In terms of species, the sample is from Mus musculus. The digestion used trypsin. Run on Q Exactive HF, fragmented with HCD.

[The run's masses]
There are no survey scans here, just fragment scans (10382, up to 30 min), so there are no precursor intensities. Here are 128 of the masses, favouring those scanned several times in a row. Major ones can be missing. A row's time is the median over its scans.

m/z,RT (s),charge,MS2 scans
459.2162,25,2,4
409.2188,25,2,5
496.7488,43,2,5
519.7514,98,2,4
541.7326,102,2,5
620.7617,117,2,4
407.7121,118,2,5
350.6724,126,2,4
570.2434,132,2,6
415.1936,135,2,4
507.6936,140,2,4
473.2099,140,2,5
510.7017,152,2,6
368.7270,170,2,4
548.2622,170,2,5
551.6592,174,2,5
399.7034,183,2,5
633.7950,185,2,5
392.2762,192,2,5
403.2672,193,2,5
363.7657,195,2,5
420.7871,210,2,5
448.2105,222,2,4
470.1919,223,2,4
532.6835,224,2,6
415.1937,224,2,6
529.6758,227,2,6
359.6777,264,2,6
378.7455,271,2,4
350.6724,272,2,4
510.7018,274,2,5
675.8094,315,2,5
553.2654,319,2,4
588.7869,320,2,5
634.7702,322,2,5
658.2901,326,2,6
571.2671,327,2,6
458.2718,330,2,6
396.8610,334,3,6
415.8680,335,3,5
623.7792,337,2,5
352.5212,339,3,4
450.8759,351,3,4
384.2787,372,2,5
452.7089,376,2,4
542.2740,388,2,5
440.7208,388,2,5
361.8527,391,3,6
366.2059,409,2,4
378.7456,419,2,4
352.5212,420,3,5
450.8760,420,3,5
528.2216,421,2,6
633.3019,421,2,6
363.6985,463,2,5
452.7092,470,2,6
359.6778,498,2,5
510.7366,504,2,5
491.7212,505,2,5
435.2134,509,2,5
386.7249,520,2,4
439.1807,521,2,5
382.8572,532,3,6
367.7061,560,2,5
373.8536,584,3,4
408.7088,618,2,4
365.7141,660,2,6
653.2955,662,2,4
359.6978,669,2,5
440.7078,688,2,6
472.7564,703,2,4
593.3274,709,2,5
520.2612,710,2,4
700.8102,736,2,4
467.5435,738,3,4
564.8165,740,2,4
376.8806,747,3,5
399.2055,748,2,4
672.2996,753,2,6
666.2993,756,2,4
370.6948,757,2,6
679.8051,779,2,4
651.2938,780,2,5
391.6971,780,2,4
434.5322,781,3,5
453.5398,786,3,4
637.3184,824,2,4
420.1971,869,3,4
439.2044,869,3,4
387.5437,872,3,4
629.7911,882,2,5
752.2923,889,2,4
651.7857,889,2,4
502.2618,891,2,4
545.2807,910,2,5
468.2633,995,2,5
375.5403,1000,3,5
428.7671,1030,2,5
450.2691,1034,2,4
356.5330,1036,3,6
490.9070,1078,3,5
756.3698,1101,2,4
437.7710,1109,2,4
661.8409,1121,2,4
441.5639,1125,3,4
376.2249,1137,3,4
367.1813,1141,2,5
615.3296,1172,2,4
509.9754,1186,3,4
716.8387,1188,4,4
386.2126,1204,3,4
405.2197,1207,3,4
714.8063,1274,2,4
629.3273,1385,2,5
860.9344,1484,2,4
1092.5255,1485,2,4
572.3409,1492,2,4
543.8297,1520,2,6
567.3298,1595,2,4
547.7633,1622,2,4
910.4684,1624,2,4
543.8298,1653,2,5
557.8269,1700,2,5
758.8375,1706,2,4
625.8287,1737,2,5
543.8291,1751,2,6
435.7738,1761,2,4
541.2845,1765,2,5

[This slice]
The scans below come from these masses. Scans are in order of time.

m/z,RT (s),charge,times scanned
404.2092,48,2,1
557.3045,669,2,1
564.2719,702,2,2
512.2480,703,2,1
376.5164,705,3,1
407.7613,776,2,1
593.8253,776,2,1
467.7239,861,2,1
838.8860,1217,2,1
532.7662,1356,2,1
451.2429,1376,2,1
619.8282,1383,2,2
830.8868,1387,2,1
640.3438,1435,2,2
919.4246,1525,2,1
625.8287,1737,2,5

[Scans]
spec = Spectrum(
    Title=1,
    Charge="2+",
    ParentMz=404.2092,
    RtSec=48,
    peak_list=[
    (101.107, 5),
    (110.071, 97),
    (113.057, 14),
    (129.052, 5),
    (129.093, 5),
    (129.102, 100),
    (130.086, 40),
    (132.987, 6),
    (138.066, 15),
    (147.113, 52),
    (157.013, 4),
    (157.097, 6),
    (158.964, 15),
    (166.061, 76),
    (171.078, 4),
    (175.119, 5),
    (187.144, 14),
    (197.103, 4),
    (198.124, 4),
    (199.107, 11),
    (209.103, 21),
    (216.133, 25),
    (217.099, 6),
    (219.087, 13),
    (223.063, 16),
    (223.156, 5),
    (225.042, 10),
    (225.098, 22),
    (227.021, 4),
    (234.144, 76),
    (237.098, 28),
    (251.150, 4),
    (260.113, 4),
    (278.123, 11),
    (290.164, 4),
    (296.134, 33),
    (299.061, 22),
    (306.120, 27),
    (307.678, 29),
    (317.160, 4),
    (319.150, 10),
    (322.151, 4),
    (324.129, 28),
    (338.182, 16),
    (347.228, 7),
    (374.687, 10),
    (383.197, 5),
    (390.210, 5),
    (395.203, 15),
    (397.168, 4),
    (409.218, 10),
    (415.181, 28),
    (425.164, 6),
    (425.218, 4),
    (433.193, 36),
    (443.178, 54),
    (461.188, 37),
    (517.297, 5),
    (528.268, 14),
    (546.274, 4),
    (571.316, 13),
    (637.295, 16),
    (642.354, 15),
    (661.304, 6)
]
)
Top hit: [Formyl]-HASHISK (90%)
Assigned peaks: 147.113 y1; 234.144 y2; 347.228 y3; 571.316 y5; 642.354 y6; 166.061 b1; 237.098 b2; 324.129 b3; 461.188 b4; 661.304 b6; 129.102 y1-18; 130.086 y1-17; 216.133 y2-18; 219.087 b2-18; 306.120 b3-18; 443.178 b4-18; 322.151 b6-18^2+; 138.066 a1; 209.103 a2; 296.134 a3; 433.193 a4; 395.203 p-18^2+; 197.103 int SH-28; 223.156 int HI-28; 225.098 int SH; 251.150 int HI; 338.182 int SHI; 409.218 int ASHI; 101.107 immonium K; 110.071 immonium H

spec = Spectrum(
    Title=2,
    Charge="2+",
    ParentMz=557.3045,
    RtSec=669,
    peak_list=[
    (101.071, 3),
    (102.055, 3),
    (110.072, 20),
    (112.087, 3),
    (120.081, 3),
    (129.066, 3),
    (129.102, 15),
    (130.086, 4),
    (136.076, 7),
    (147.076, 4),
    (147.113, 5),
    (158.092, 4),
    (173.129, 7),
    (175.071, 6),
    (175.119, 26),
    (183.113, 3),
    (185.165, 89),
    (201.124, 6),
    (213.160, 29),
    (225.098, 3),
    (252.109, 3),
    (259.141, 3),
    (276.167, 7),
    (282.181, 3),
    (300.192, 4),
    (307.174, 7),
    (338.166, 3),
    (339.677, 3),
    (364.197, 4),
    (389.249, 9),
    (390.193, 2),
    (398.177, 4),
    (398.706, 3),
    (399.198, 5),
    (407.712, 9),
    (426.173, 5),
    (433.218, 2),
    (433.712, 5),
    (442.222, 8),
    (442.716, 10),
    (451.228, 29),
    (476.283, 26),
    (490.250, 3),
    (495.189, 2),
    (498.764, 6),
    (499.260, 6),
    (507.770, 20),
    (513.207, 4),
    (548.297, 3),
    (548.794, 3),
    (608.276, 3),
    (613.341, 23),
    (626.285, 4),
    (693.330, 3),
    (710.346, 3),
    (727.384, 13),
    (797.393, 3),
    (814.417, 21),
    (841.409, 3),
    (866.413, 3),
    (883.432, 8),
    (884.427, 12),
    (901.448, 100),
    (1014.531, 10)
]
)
Top hit: VLSSNHSLTR (99%)
Assigned peaks: 175.119 y1; 276.167 y2; 389.249 y3; 476.283 y4; 613.341 y5; 307.174 y5^2+; 727.384 y6; 364.197 y6^2+; 814.417 y7; 407.712 y7^2+; 901.448 y8; 451.228 y8^2+; 1014.531 y9; 507.770 y9^2+; 213.160 b2; 300.192 b3; 158.092 y1-17; 259.141 y2-17; 797.393 y7-17; 398.706 y7-18^2+; 399.198 y7-17^2+; 883.432 y8-18; 884.427 y8-17; 442.222 y8-18^2+; 442.716 y8-17^2+; 498.764 y9-18^2+; 499.260 y9-17^2+; 282.181 b3-18; 185.165 a2; 548.297 p-18^2+; 548.794 p-17^2+; 147.076 int SS-28; 173.129 int LS-28; 175.071 int SS; 183.113 int LS-18; 201.124 int LS; 225.098 int HS; 252.109 int NH; 426.173 int SSNH; 110.072 immonium H; 112.087 immonium R-17

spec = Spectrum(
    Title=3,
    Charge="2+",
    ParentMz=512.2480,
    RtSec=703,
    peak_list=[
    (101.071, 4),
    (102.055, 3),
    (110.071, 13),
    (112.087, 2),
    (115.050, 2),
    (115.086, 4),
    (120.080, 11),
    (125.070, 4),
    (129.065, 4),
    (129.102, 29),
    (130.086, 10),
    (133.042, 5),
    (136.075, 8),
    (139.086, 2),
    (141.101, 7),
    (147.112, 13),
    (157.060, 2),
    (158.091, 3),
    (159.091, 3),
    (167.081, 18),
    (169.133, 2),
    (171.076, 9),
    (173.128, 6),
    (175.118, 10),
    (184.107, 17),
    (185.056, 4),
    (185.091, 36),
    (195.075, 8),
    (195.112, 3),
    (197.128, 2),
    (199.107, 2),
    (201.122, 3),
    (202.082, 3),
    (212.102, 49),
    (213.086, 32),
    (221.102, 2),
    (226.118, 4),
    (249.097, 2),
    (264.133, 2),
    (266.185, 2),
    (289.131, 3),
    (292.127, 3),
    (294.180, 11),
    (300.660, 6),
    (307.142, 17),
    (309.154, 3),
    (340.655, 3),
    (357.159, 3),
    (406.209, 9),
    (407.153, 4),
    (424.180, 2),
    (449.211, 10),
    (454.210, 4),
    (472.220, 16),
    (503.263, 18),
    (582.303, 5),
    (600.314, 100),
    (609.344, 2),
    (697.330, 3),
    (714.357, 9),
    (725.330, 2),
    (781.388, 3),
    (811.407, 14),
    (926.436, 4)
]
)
Top hit: PDPNPPVC[Carbamidomethyl]K (99%)
Assigned peaks: 147.112 y1; 307.142 y2; 406.209 y3; 503.263 y4; 600.314 y5; 300.660 y5^2+; 714.357 y6; 811.407 y7; 926.436 y8; 213.086 b2; 424.180 b4; 129.102 y1-18; 130.086 y1-17; 289.131 y2-18; 697.330 y6-17; 195.075 b2-18; 292.127 b3-18; 407.153 b4-17; 185.091 a2; 169.133 int PV-28; 184.107 int PN-28; 195.112 int PP; 197.128 int PV; 212.102 int PN; 294.180 int PPV; 309.154 int PNP; 357.159 int PVC[Carbamidomethyl]; 454.210 int PPVC[Carbamidomethyl]; 133.042 immonium C(cam)

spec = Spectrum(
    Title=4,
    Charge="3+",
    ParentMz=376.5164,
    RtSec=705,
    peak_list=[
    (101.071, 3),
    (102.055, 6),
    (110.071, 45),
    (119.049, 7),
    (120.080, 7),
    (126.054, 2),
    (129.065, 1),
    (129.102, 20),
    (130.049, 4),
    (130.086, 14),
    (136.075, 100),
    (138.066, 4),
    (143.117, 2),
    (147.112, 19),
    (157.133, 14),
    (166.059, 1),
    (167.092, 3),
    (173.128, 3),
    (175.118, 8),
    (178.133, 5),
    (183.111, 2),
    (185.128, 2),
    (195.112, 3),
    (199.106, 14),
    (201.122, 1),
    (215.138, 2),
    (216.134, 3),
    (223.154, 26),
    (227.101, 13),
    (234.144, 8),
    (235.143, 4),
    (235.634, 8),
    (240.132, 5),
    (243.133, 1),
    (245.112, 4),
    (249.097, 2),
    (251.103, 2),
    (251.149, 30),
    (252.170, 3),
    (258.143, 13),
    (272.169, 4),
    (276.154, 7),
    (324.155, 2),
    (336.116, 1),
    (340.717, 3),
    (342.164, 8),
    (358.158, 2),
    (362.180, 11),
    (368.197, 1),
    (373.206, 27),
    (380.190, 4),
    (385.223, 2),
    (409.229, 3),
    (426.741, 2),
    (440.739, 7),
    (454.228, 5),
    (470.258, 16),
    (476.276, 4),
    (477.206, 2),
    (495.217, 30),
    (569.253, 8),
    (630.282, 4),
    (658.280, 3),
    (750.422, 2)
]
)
Top hit: HLEDYPPEK (99%)
Assigned peaks: 147.112 y1; 276.154 y2; 373.206 y3; 470.258 y4; 235.634 y4^2+; 251.149 b2; 380.190 b3; 495.217 b4; 658.280 b5; 129.102 y1-18; 130.086 y1-17; 258.143 y2-18; 362.180 b3-18; 477.206 b4-18; 223.154 a2; 630.282 a5; 195.112 int PP; 199.106 int PE-28; 215.138 int LE-28; 227.101 int PE; 243.133 int LE; 324.155 int PPE; 358.158 int LED; 102.055 immonium E; 110.071 immonium H; 136.075 immonium Y

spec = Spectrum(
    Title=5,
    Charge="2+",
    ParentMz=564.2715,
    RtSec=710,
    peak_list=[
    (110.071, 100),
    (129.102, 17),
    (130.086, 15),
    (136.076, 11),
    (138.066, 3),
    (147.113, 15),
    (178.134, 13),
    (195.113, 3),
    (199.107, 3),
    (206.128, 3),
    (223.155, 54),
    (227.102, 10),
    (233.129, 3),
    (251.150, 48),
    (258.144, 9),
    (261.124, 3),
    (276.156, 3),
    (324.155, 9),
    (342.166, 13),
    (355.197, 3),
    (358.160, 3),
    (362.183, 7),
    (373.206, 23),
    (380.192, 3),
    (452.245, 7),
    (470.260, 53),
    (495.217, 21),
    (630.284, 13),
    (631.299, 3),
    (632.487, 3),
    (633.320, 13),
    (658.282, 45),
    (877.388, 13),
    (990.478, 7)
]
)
The same neutral mass as scan 4, in a different charge state and at about the same time. Recurring here: scan 4's b2, b3, b4, b5, y1, y2, y3 and y4.
Top hit: HLEDYPPEK (99%)
Assigned peaks: 147.113 y1; 276.156 y2; 373.206 y3; 470.260 y4; 633.320 y5; 877.388 y7; 990.478 y8; 251.150 b2; 380.192 b3; 495.217 b4; 658.282 b5; 129.102 y1-18; 130.086 y1-17; 258.144 y2-18; 355.197 y3-18; 452.245 y4-18; 362.183 b3-18; 223.155 a2; 630.284 a5; 195.113 int PP; 199.107 int PE-28; 227.102 int PE; 233.129 int YP-28; 261.124 int YP; 324.155 int PPE; 358.160 int LED; 110.071 immonium H; 136.076 immonium Y

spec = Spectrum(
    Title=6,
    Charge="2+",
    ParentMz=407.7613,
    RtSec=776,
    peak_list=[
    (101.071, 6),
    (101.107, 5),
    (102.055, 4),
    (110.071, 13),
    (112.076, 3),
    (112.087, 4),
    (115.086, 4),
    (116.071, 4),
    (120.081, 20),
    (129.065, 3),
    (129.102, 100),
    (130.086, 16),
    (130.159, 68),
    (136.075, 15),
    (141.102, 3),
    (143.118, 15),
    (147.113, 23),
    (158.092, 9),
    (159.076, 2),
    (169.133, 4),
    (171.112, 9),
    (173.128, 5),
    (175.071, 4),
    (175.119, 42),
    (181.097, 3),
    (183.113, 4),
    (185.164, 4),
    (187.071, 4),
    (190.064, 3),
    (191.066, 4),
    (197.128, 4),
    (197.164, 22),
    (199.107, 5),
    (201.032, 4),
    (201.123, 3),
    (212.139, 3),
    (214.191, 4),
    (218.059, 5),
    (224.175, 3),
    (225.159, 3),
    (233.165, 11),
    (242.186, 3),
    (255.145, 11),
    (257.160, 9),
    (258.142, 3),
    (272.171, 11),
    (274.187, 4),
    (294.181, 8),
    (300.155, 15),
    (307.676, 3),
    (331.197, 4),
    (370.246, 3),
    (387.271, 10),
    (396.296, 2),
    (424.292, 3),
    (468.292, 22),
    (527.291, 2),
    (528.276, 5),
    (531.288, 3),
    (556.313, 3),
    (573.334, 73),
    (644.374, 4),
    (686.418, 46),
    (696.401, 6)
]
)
Top hit: KIGELVR (85%)
Assigned peaks: 175.119 y1; 274.187 y2; 387.271 y3; 573.334 y5; 686.418 y6; 242.186 b2; 158.092 y1-17; 257.160 y2-17; 370.246 y3-17; 556.313 y5-17; 224.175 b2-18; 225.159 b2-17; 101.107 a1; 214.191 a2; 300.155 int IGE; 102.055 immonium E; 112.087 immonium R-17

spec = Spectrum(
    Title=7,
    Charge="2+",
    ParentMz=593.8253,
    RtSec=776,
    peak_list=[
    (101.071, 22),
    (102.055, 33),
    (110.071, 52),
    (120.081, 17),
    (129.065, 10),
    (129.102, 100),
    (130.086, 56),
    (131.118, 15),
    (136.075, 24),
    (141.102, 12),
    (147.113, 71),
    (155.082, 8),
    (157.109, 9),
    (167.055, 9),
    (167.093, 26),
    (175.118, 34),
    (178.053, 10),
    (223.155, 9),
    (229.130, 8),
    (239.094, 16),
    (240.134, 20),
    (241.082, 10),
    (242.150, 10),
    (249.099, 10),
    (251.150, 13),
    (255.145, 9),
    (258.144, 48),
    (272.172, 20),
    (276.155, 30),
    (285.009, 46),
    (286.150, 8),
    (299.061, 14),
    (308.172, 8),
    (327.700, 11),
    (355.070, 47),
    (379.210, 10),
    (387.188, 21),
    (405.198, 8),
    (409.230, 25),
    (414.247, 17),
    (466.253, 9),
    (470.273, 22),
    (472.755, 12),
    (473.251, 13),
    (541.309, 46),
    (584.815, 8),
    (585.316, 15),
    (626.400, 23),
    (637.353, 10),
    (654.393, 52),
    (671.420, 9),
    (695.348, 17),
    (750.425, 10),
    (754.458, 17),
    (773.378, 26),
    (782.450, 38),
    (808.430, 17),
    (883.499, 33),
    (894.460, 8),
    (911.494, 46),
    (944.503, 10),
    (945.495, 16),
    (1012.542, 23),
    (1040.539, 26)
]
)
Top hit: RALEALQEEK (99%)
Assigned peaks: 147.113 y1; 276.155 y2; 405.198 y3; 470.273 b4; 541.309 b5; 654.393 b6; 327.700 b6^2+; 782.450 b7; 911.494 b8; 1040.539 b9; 129.102 y1-18; 130.086 y1-17; 258.144 y2-18; 387.188 y3-18; 894.460 b8-17; 626.400 a6; 754.458 a7; 883.499 a8; 1012.542 a9; 584.815 p-18^2+; 585.316 p-17^2+; 101.071 immonium Q; 102.055 immonium E

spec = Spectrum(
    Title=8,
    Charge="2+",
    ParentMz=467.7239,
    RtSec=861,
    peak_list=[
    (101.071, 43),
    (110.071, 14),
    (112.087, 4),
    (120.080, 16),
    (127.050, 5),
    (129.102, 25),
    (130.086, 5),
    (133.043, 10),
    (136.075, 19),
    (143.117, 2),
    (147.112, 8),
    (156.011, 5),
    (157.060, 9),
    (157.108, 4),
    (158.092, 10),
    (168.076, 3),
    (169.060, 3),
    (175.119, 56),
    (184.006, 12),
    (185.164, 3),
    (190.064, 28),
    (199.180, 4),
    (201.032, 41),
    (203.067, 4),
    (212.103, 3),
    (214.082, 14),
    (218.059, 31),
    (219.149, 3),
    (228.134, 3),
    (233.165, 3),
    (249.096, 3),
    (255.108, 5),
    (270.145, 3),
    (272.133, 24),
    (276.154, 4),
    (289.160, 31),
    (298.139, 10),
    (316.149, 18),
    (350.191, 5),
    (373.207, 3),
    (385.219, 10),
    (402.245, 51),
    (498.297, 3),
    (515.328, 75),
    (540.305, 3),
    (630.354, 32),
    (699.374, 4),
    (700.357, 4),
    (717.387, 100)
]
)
Top hit: GC[Carbamidomethyl]SDLLNR (99%)
Assigned peaks: 175.119 y1; 289.160 y2; 402.245 y3; 515.328 y4; 630.354 y5; 717.387 y6; 218.059 b2; 157.108 y1-18; 158.092 y1-17; 272.133 y2-17; 385.219 y3-17; 498.297 y4-17; 699.374 y6-18; 700.357 y6-17; 350.191 y6-18^2+; 190.064 a2; 203.067 int SD; 228.134 int LN; 298.139 int SDL-18; 316.149 int SDL; 112.087 immonium R-17; 133.043 immonium C(cam)

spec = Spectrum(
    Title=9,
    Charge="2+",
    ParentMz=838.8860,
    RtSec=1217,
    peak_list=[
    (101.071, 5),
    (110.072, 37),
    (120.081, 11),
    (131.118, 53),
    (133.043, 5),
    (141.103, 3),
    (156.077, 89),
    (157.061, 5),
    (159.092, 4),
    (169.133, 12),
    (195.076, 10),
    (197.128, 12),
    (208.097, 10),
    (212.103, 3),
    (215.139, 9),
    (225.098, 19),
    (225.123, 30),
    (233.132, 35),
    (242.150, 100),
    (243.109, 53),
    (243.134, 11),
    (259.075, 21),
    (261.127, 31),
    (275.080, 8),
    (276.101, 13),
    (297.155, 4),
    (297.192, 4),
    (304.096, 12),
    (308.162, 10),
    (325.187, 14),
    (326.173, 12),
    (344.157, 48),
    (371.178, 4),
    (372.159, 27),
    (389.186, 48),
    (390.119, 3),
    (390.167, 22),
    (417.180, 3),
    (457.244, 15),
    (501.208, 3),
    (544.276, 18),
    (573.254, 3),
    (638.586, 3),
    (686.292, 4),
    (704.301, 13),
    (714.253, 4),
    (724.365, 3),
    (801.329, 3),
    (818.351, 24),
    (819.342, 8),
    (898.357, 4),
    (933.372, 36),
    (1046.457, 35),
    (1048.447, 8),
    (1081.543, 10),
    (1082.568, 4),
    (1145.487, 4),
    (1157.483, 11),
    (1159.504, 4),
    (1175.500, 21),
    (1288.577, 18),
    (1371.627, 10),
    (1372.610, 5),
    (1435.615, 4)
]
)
Top hit: LQM[Oxidation]LELDNC[Carbamidomethyl]SLTSH (99%)
Assigned peaks: 156.077 y1; 243.109 y2; 344.157 y3; 457.244 y4; 544.276 y5; 704.301 y6; 818.351 y7; 933.372 y8; 1046.457 y9; 1175.500 y10; 1288.577 y11; 1435.615 y12; 242.150 b2; 389.186 b3; 225.098 y2-18; 686.292 y6-18; 801.329 y7-17; 1157.483 y10-18; 1371.627 y12-64; 225.123 b2-17; 325.187 b3-64; 371.178 b3-18; 372.159 b3-17; 197.128 int LT-18; 215.139 int LT; 233.132 int M[Oxidation]L-28; 243.134 int LE; 261.127 int M[Oxidation]L; 275.080 int NC[Carbamidomethyl]; 276.101 int QM[Oxidation]; 390.167 int M[Oxidation]LE; 101.071 immonium Q; 110.072 immonium H; 133.043 immonium C(cam)

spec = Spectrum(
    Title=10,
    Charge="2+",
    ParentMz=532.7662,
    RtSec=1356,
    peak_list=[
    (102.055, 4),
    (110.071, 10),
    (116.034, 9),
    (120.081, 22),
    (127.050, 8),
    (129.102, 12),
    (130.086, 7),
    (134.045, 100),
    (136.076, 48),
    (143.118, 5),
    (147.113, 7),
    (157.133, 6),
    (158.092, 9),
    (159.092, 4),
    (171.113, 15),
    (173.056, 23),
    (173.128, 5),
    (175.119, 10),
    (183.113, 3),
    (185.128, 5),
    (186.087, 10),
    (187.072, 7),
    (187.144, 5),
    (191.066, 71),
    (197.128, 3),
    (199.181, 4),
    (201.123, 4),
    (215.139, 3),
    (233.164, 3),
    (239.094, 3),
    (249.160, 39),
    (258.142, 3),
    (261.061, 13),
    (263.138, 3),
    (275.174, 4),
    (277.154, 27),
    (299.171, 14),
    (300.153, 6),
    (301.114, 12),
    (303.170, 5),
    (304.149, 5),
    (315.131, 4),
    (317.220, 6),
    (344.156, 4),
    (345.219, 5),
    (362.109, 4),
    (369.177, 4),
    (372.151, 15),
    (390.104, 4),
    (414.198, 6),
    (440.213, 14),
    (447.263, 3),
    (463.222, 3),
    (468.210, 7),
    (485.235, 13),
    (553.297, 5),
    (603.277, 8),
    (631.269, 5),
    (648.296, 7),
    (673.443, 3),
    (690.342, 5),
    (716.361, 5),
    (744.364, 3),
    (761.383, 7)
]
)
Top hit: LYIGENALGD (99%)
Assigned peaks: 134.045 y1; 191.066 y2; 304.149 y3; 277.154 b2; 447.263 b4; 690.342 b6; 761.383 b7; 116.034 y1-18; 173.056 y2-18; 744.364 b7-17; 249.160 a2; 143.118 int IG-28; 157.133 int AL-28; 158.092 int NA-28; 171.113 int IG; 185.128 int AL; 186.087 int NA; 187.072 int GE; 299.171 int NAL; 300.153 int IGE; 301.114 int GEN; 315.131 int ENA; 372.151 int GENA; 414.198 int IGEN; 463.222 int YIGE; 102.055 immonium E; 136.076 immonium Y

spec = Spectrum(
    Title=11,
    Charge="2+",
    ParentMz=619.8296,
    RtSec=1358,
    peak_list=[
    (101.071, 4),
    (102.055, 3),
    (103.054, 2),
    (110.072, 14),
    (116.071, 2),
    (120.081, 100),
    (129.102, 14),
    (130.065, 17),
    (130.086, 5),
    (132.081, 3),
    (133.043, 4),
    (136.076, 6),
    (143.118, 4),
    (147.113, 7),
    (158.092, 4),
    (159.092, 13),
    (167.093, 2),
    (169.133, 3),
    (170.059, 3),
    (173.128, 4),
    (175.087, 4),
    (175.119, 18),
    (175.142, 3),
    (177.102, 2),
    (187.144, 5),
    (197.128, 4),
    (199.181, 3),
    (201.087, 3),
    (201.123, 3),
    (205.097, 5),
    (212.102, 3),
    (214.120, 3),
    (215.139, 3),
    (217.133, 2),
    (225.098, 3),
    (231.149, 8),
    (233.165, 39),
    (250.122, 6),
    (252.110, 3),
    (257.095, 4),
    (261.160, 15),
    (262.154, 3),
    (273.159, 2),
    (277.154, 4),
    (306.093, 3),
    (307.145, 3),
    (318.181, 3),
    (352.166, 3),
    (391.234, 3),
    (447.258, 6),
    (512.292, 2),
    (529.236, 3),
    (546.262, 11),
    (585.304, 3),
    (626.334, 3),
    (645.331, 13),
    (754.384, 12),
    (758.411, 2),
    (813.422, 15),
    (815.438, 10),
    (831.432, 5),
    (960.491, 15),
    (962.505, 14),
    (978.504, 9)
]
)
Top hit: unidentified

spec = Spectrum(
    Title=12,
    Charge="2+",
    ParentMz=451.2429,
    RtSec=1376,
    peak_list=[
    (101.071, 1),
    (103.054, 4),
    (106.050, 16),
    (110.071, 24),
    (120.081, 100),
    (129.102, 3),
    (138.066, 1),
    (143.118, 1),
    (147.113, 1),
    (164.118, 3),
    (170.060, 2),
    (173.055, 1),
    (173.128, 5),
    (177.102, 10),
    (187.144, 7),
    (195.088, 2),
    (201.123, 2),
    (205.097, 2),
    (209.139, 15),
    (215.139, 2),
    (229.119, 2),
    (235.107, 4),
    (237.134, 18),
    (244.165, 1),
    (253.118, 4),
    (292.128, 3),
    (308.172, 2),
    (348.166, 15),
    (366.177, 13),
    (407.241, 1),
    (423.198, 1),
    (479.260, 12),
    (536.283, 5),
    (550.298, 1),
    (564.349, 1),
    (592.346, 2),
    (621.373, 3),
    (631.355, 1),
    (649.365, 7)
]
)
Top hit: HVEILGFS (99%)
Assigned peaks: 106.050 y1; 253.118 y2; 237.134 b2; 366.177 b3; 479.260 b4; 592.346 b5; 649.365 b6; 235.107 y2-18; 292.128 y3-18; 348.166 b3-18; 631.355 b6-18; 209.139 a2; 564.349 a5; 621.373 a6; 177.102 int GF-28; 201.123 int VE-28; 205.097 int GF; 229.119 int VE; 110.071 immonium H; 120.081 immonium F

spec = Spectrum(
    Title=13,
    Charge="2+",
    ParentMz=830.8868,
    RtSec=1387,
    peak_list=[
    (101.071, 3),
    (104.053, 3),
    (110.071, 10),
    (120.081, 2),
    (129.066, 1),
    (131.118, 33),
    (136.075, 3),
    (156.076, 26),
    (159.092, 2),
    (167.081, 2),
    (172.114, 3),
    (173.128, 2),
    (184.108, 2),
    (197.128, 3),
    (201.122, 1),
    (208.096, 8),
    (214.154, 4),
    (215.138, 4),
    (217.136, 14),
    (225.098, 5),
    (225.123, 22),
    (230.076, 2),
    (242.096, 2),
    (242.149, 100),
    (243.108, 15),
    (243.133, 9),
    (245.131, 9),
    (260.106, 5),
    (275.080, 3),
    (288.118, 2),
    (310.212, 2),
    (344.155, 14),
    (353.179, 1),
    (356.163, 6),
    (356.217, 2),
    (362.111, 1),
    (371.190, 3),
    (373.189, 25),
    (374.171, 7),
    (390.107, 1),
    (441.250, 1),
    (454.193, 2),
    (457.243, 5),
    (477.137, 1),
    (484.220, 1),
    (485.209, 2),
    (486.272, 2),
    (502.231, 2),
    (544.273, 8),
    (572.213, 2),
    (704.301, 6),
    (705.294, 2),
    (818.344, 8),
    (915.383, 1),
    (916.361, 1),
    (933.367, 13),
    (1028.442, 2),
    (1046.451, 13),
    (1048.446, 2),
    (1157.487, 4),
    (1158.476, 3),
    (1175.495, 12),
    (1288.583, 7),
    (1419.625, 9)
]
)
Against scan 9, this peptide measures about 16.00 Da lighter. Shared peaks include scan 9's y4, y5, y6, y7, y8, y9, y10 and y11. Moved by the same mass: that scan's b3 to 373.189, y12 to 1419.625.
Top hit: LQMLELDNC[Carbamidomethyl]SLTSH (99%)
Assigned peaks: 156.076 y1; 243.108 y2; 344.155 y3; 457.243 y4; 544.273 y5; 704.301 y6; 818.344 y7; 933.367 y8; 1046.451 y9; 1175.495 y10; 1288.583 y11; 1419.625 y12; 242.149 b2; 373.189 b3; 486.272 b4; 225.098 y2-18; 1028.442 y9-18; 1157.487 y10-18; 1158.476 y10-17; 225.123 b2-17; 356.163 b3-17; 214.154 a2; 173.128 int SL-28; 197.128 int LT-18; 201.122 int SL; 215.138 int LT; 217.136 int ML-28; 230.076 int DN; 243.133 int LE; 245.131 int ML; 260.106 int QM; 275.080 int NC[Carbamidomethyl]; 356.217 int LEL; 362.111 int NC[Carbamidomethyl]S; 374.171 int MLE; 390.107 int DNC[Carbamidomethyl]; 477.137 int DNC[Carbamidomethyl]S; 502.231 int QMLE; 101.071 immonium Q; 104.053 immonium M; 110.071 immonium H

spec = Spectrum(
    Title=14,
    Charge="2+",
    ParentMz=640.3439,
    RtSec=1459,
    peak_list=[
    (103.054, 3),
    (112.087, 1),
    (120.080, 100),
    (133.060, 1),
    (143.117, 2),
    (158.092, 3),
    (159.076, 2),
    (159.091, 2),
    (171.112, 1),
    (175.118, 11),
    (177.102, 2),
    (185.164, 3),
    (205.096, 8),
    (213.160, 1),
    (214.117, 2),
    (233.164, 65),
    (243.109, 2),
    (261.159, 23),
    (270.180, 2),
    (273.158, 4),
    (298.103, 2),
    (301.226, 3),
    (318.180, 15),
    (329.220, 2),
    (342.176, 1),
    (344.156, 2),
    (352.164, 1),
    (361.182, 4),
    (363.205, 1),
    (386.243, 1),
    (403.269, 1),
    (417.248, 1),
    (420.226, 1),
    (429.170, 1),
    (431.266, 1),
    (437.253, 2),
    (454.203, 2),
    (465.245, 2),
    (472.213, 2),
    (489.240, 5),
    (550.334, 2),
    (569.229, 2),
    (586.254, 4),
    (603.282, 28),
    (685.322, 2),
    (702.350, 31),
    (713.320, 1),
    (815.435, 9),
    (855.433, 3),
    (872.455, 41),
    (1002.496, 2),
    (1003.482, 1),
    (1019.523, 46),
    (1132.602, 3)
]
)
Top hit: FLFGLVNQE[Carbamidomethyl]R (90%)
Assigned peaks: 175.118 y1; 361.182 y2; 489.240 y3; 603.282 y4; 702.350 y5; 815.435 y6; 872.455 y7; 1019.523 y8; 1132.602 y9; 261.159 b2; 465.245 b4; 158.092 y1-17; 344.156 y2-17; 472.213 y3-17; 586.254 y4-17; 685.322 y5-17; 855.433 y7-17; 1002.496 y8-17; 233.164 a2; 437.253 a4; 143.117 int GL-28; 171.112 int GL; 177.102 int FG-28; 185.164 int LV-28; 205.096 int FG; 213.160 int LV; 214.117 int VN; 243.109 int NQ; 270.180 int GLV; 318.180 int LFG; 342.176 int VNQ; 417.248 int FGLV; 429.170 int NQE[Carbamidomethyl]; 431.266 int LFGL; 112.087 immonium R-17; 120.080 immonium F

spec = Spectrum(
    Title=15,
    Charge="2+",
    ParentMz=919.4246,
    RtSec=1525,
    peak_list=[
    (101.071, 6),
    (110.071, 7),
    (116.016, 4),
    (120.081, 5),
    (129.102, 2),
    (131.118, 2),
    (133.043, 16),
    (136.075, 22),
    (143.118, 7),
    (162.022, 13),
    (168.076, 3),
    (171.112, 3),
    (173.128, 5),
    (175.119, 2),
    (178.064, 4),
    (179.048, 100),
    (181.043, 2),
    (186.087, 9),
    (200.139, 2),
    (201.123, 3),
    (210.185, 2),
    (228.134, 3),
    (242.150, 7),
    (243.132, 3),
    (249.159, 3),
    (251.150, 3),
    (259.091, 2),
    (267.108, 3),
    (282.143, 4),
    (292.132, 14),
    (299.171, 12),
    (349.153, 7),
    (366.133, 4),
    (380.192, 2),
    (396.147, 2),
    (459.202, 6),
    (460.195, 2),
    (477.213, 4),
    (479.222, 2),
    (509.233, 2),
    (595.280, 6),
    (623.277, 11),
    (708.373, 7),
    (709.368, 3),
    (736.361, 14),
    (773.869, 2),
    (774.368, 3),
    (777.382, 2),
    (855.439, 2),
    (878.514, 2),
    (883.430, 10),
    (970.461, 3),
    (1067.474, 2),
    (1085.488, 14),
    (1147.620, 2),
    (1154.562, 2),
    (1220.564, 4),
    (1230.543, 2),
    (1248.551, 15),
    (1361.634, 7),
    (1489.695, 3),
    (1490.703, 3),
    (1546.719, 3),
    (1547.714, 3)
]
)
Top hit: GGIEEHLFSDYLQGLC[Carbamidomethyl] (99%)
Assigned peaks: 179.048 y1; 292.132 y2; 349.153 y3; 477.213 y4; 228.134 b3; 623.277 b6; 736.361 b7; 883.430 b8; 970.461 b9; 1085.488 b10; 1248.551 b11; 1361.634 b12; 1489.695 b13; 1546.719 b14; 459.202 y4-18; 1067.474 b10-18; 1230.543 b11-18; 200.139 a3; 595.280 a6; 855.439 a8; 1220.564 a11; 143.118 int GI-28; 171.112 int GI; 186.087 int QG; 242.150 int LQ; 243.132 int IE; 251.150 int HL; 259.091 int EE; 267.108 int EH; 299.171 int LQG; 380.192 int EHL; 509.233 int IEEH; 101.071 immonium Q; 110.071 immonium H; 120.081 immonium F; 133.043 immonium C(cam); 136.075 immonium Y; 1490.703 b13 iso1; 1547.714 b14 iso1

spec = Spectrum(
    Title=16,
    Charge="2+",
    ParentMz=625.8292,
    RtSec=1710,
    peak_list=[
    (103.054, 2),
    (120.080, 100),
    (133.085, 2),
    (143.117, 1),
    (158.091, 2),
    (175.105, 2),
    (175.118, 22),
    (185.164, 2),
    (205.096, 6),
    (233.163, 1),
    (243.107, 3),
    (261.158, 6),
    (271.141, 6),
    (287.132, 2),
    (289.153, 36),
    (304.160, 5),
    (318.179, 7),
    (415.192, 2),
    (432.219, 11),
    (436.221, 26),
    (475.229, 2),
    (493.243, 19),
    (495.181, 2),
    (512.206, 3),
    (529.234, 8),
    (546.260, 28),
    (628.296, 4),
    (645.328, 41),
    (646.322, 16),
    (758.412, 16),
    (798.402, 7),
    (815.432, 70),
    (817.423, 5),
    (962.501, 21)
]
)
Top hit: [Formyl]-FLFGLVNQER (90%)
Assigned peaks: 175.118 y1; 304.160 y2; 432.219 y3; 546.260 y4; 645.328 y5; 758.412 y6; 815.432 y7; 962.501 y8; 289.153 b2; 436.221 b3; 493.243 b4; 158.091 y1-17; 287.132 y2-17; 415.192 y3-17; 529.234 y4-17; 628.296 y5-17; 798.402 y7-17; 271.141 b2-18; 475.229 b4-18; 261.158 a2; 205.096 int FG; 243.107 int NQ; 318.179 int LFG; 120.080 immonium F

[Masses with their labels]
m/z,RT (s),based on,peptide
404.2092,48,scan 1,[Formyl]-HASHISK
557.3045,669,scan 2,VLSSNHSLTR
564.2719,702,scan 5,HLEDYPPEK
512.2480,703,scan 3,PDPNPPVC[Carbamidomethyl]K
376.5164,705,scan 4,HLEDYPPEK
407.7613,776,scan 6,KIGELVR
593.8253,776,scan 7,RALEALQEEK
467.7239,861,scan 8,GC[Carbamidomethyl]SDLLNR
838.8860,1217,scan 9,LQM[Oxidation]LELDNC[Carbamidomethyl]SLTSH
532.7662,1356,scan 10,LYIGENALGD
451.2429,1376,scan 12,HVEILGFS
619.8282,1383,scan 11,unlabelled
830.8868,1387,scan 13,LQMLELDNC[Carbamidomethyl]SLTSH
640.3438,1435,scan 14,FLFGLVNQE[Carbamidomethyl]R
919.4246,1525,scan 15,GGIEEHLFSDYLQGLC[Carbamidomethyl]
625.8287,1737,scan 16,[Formyl]-FLFGLVNQER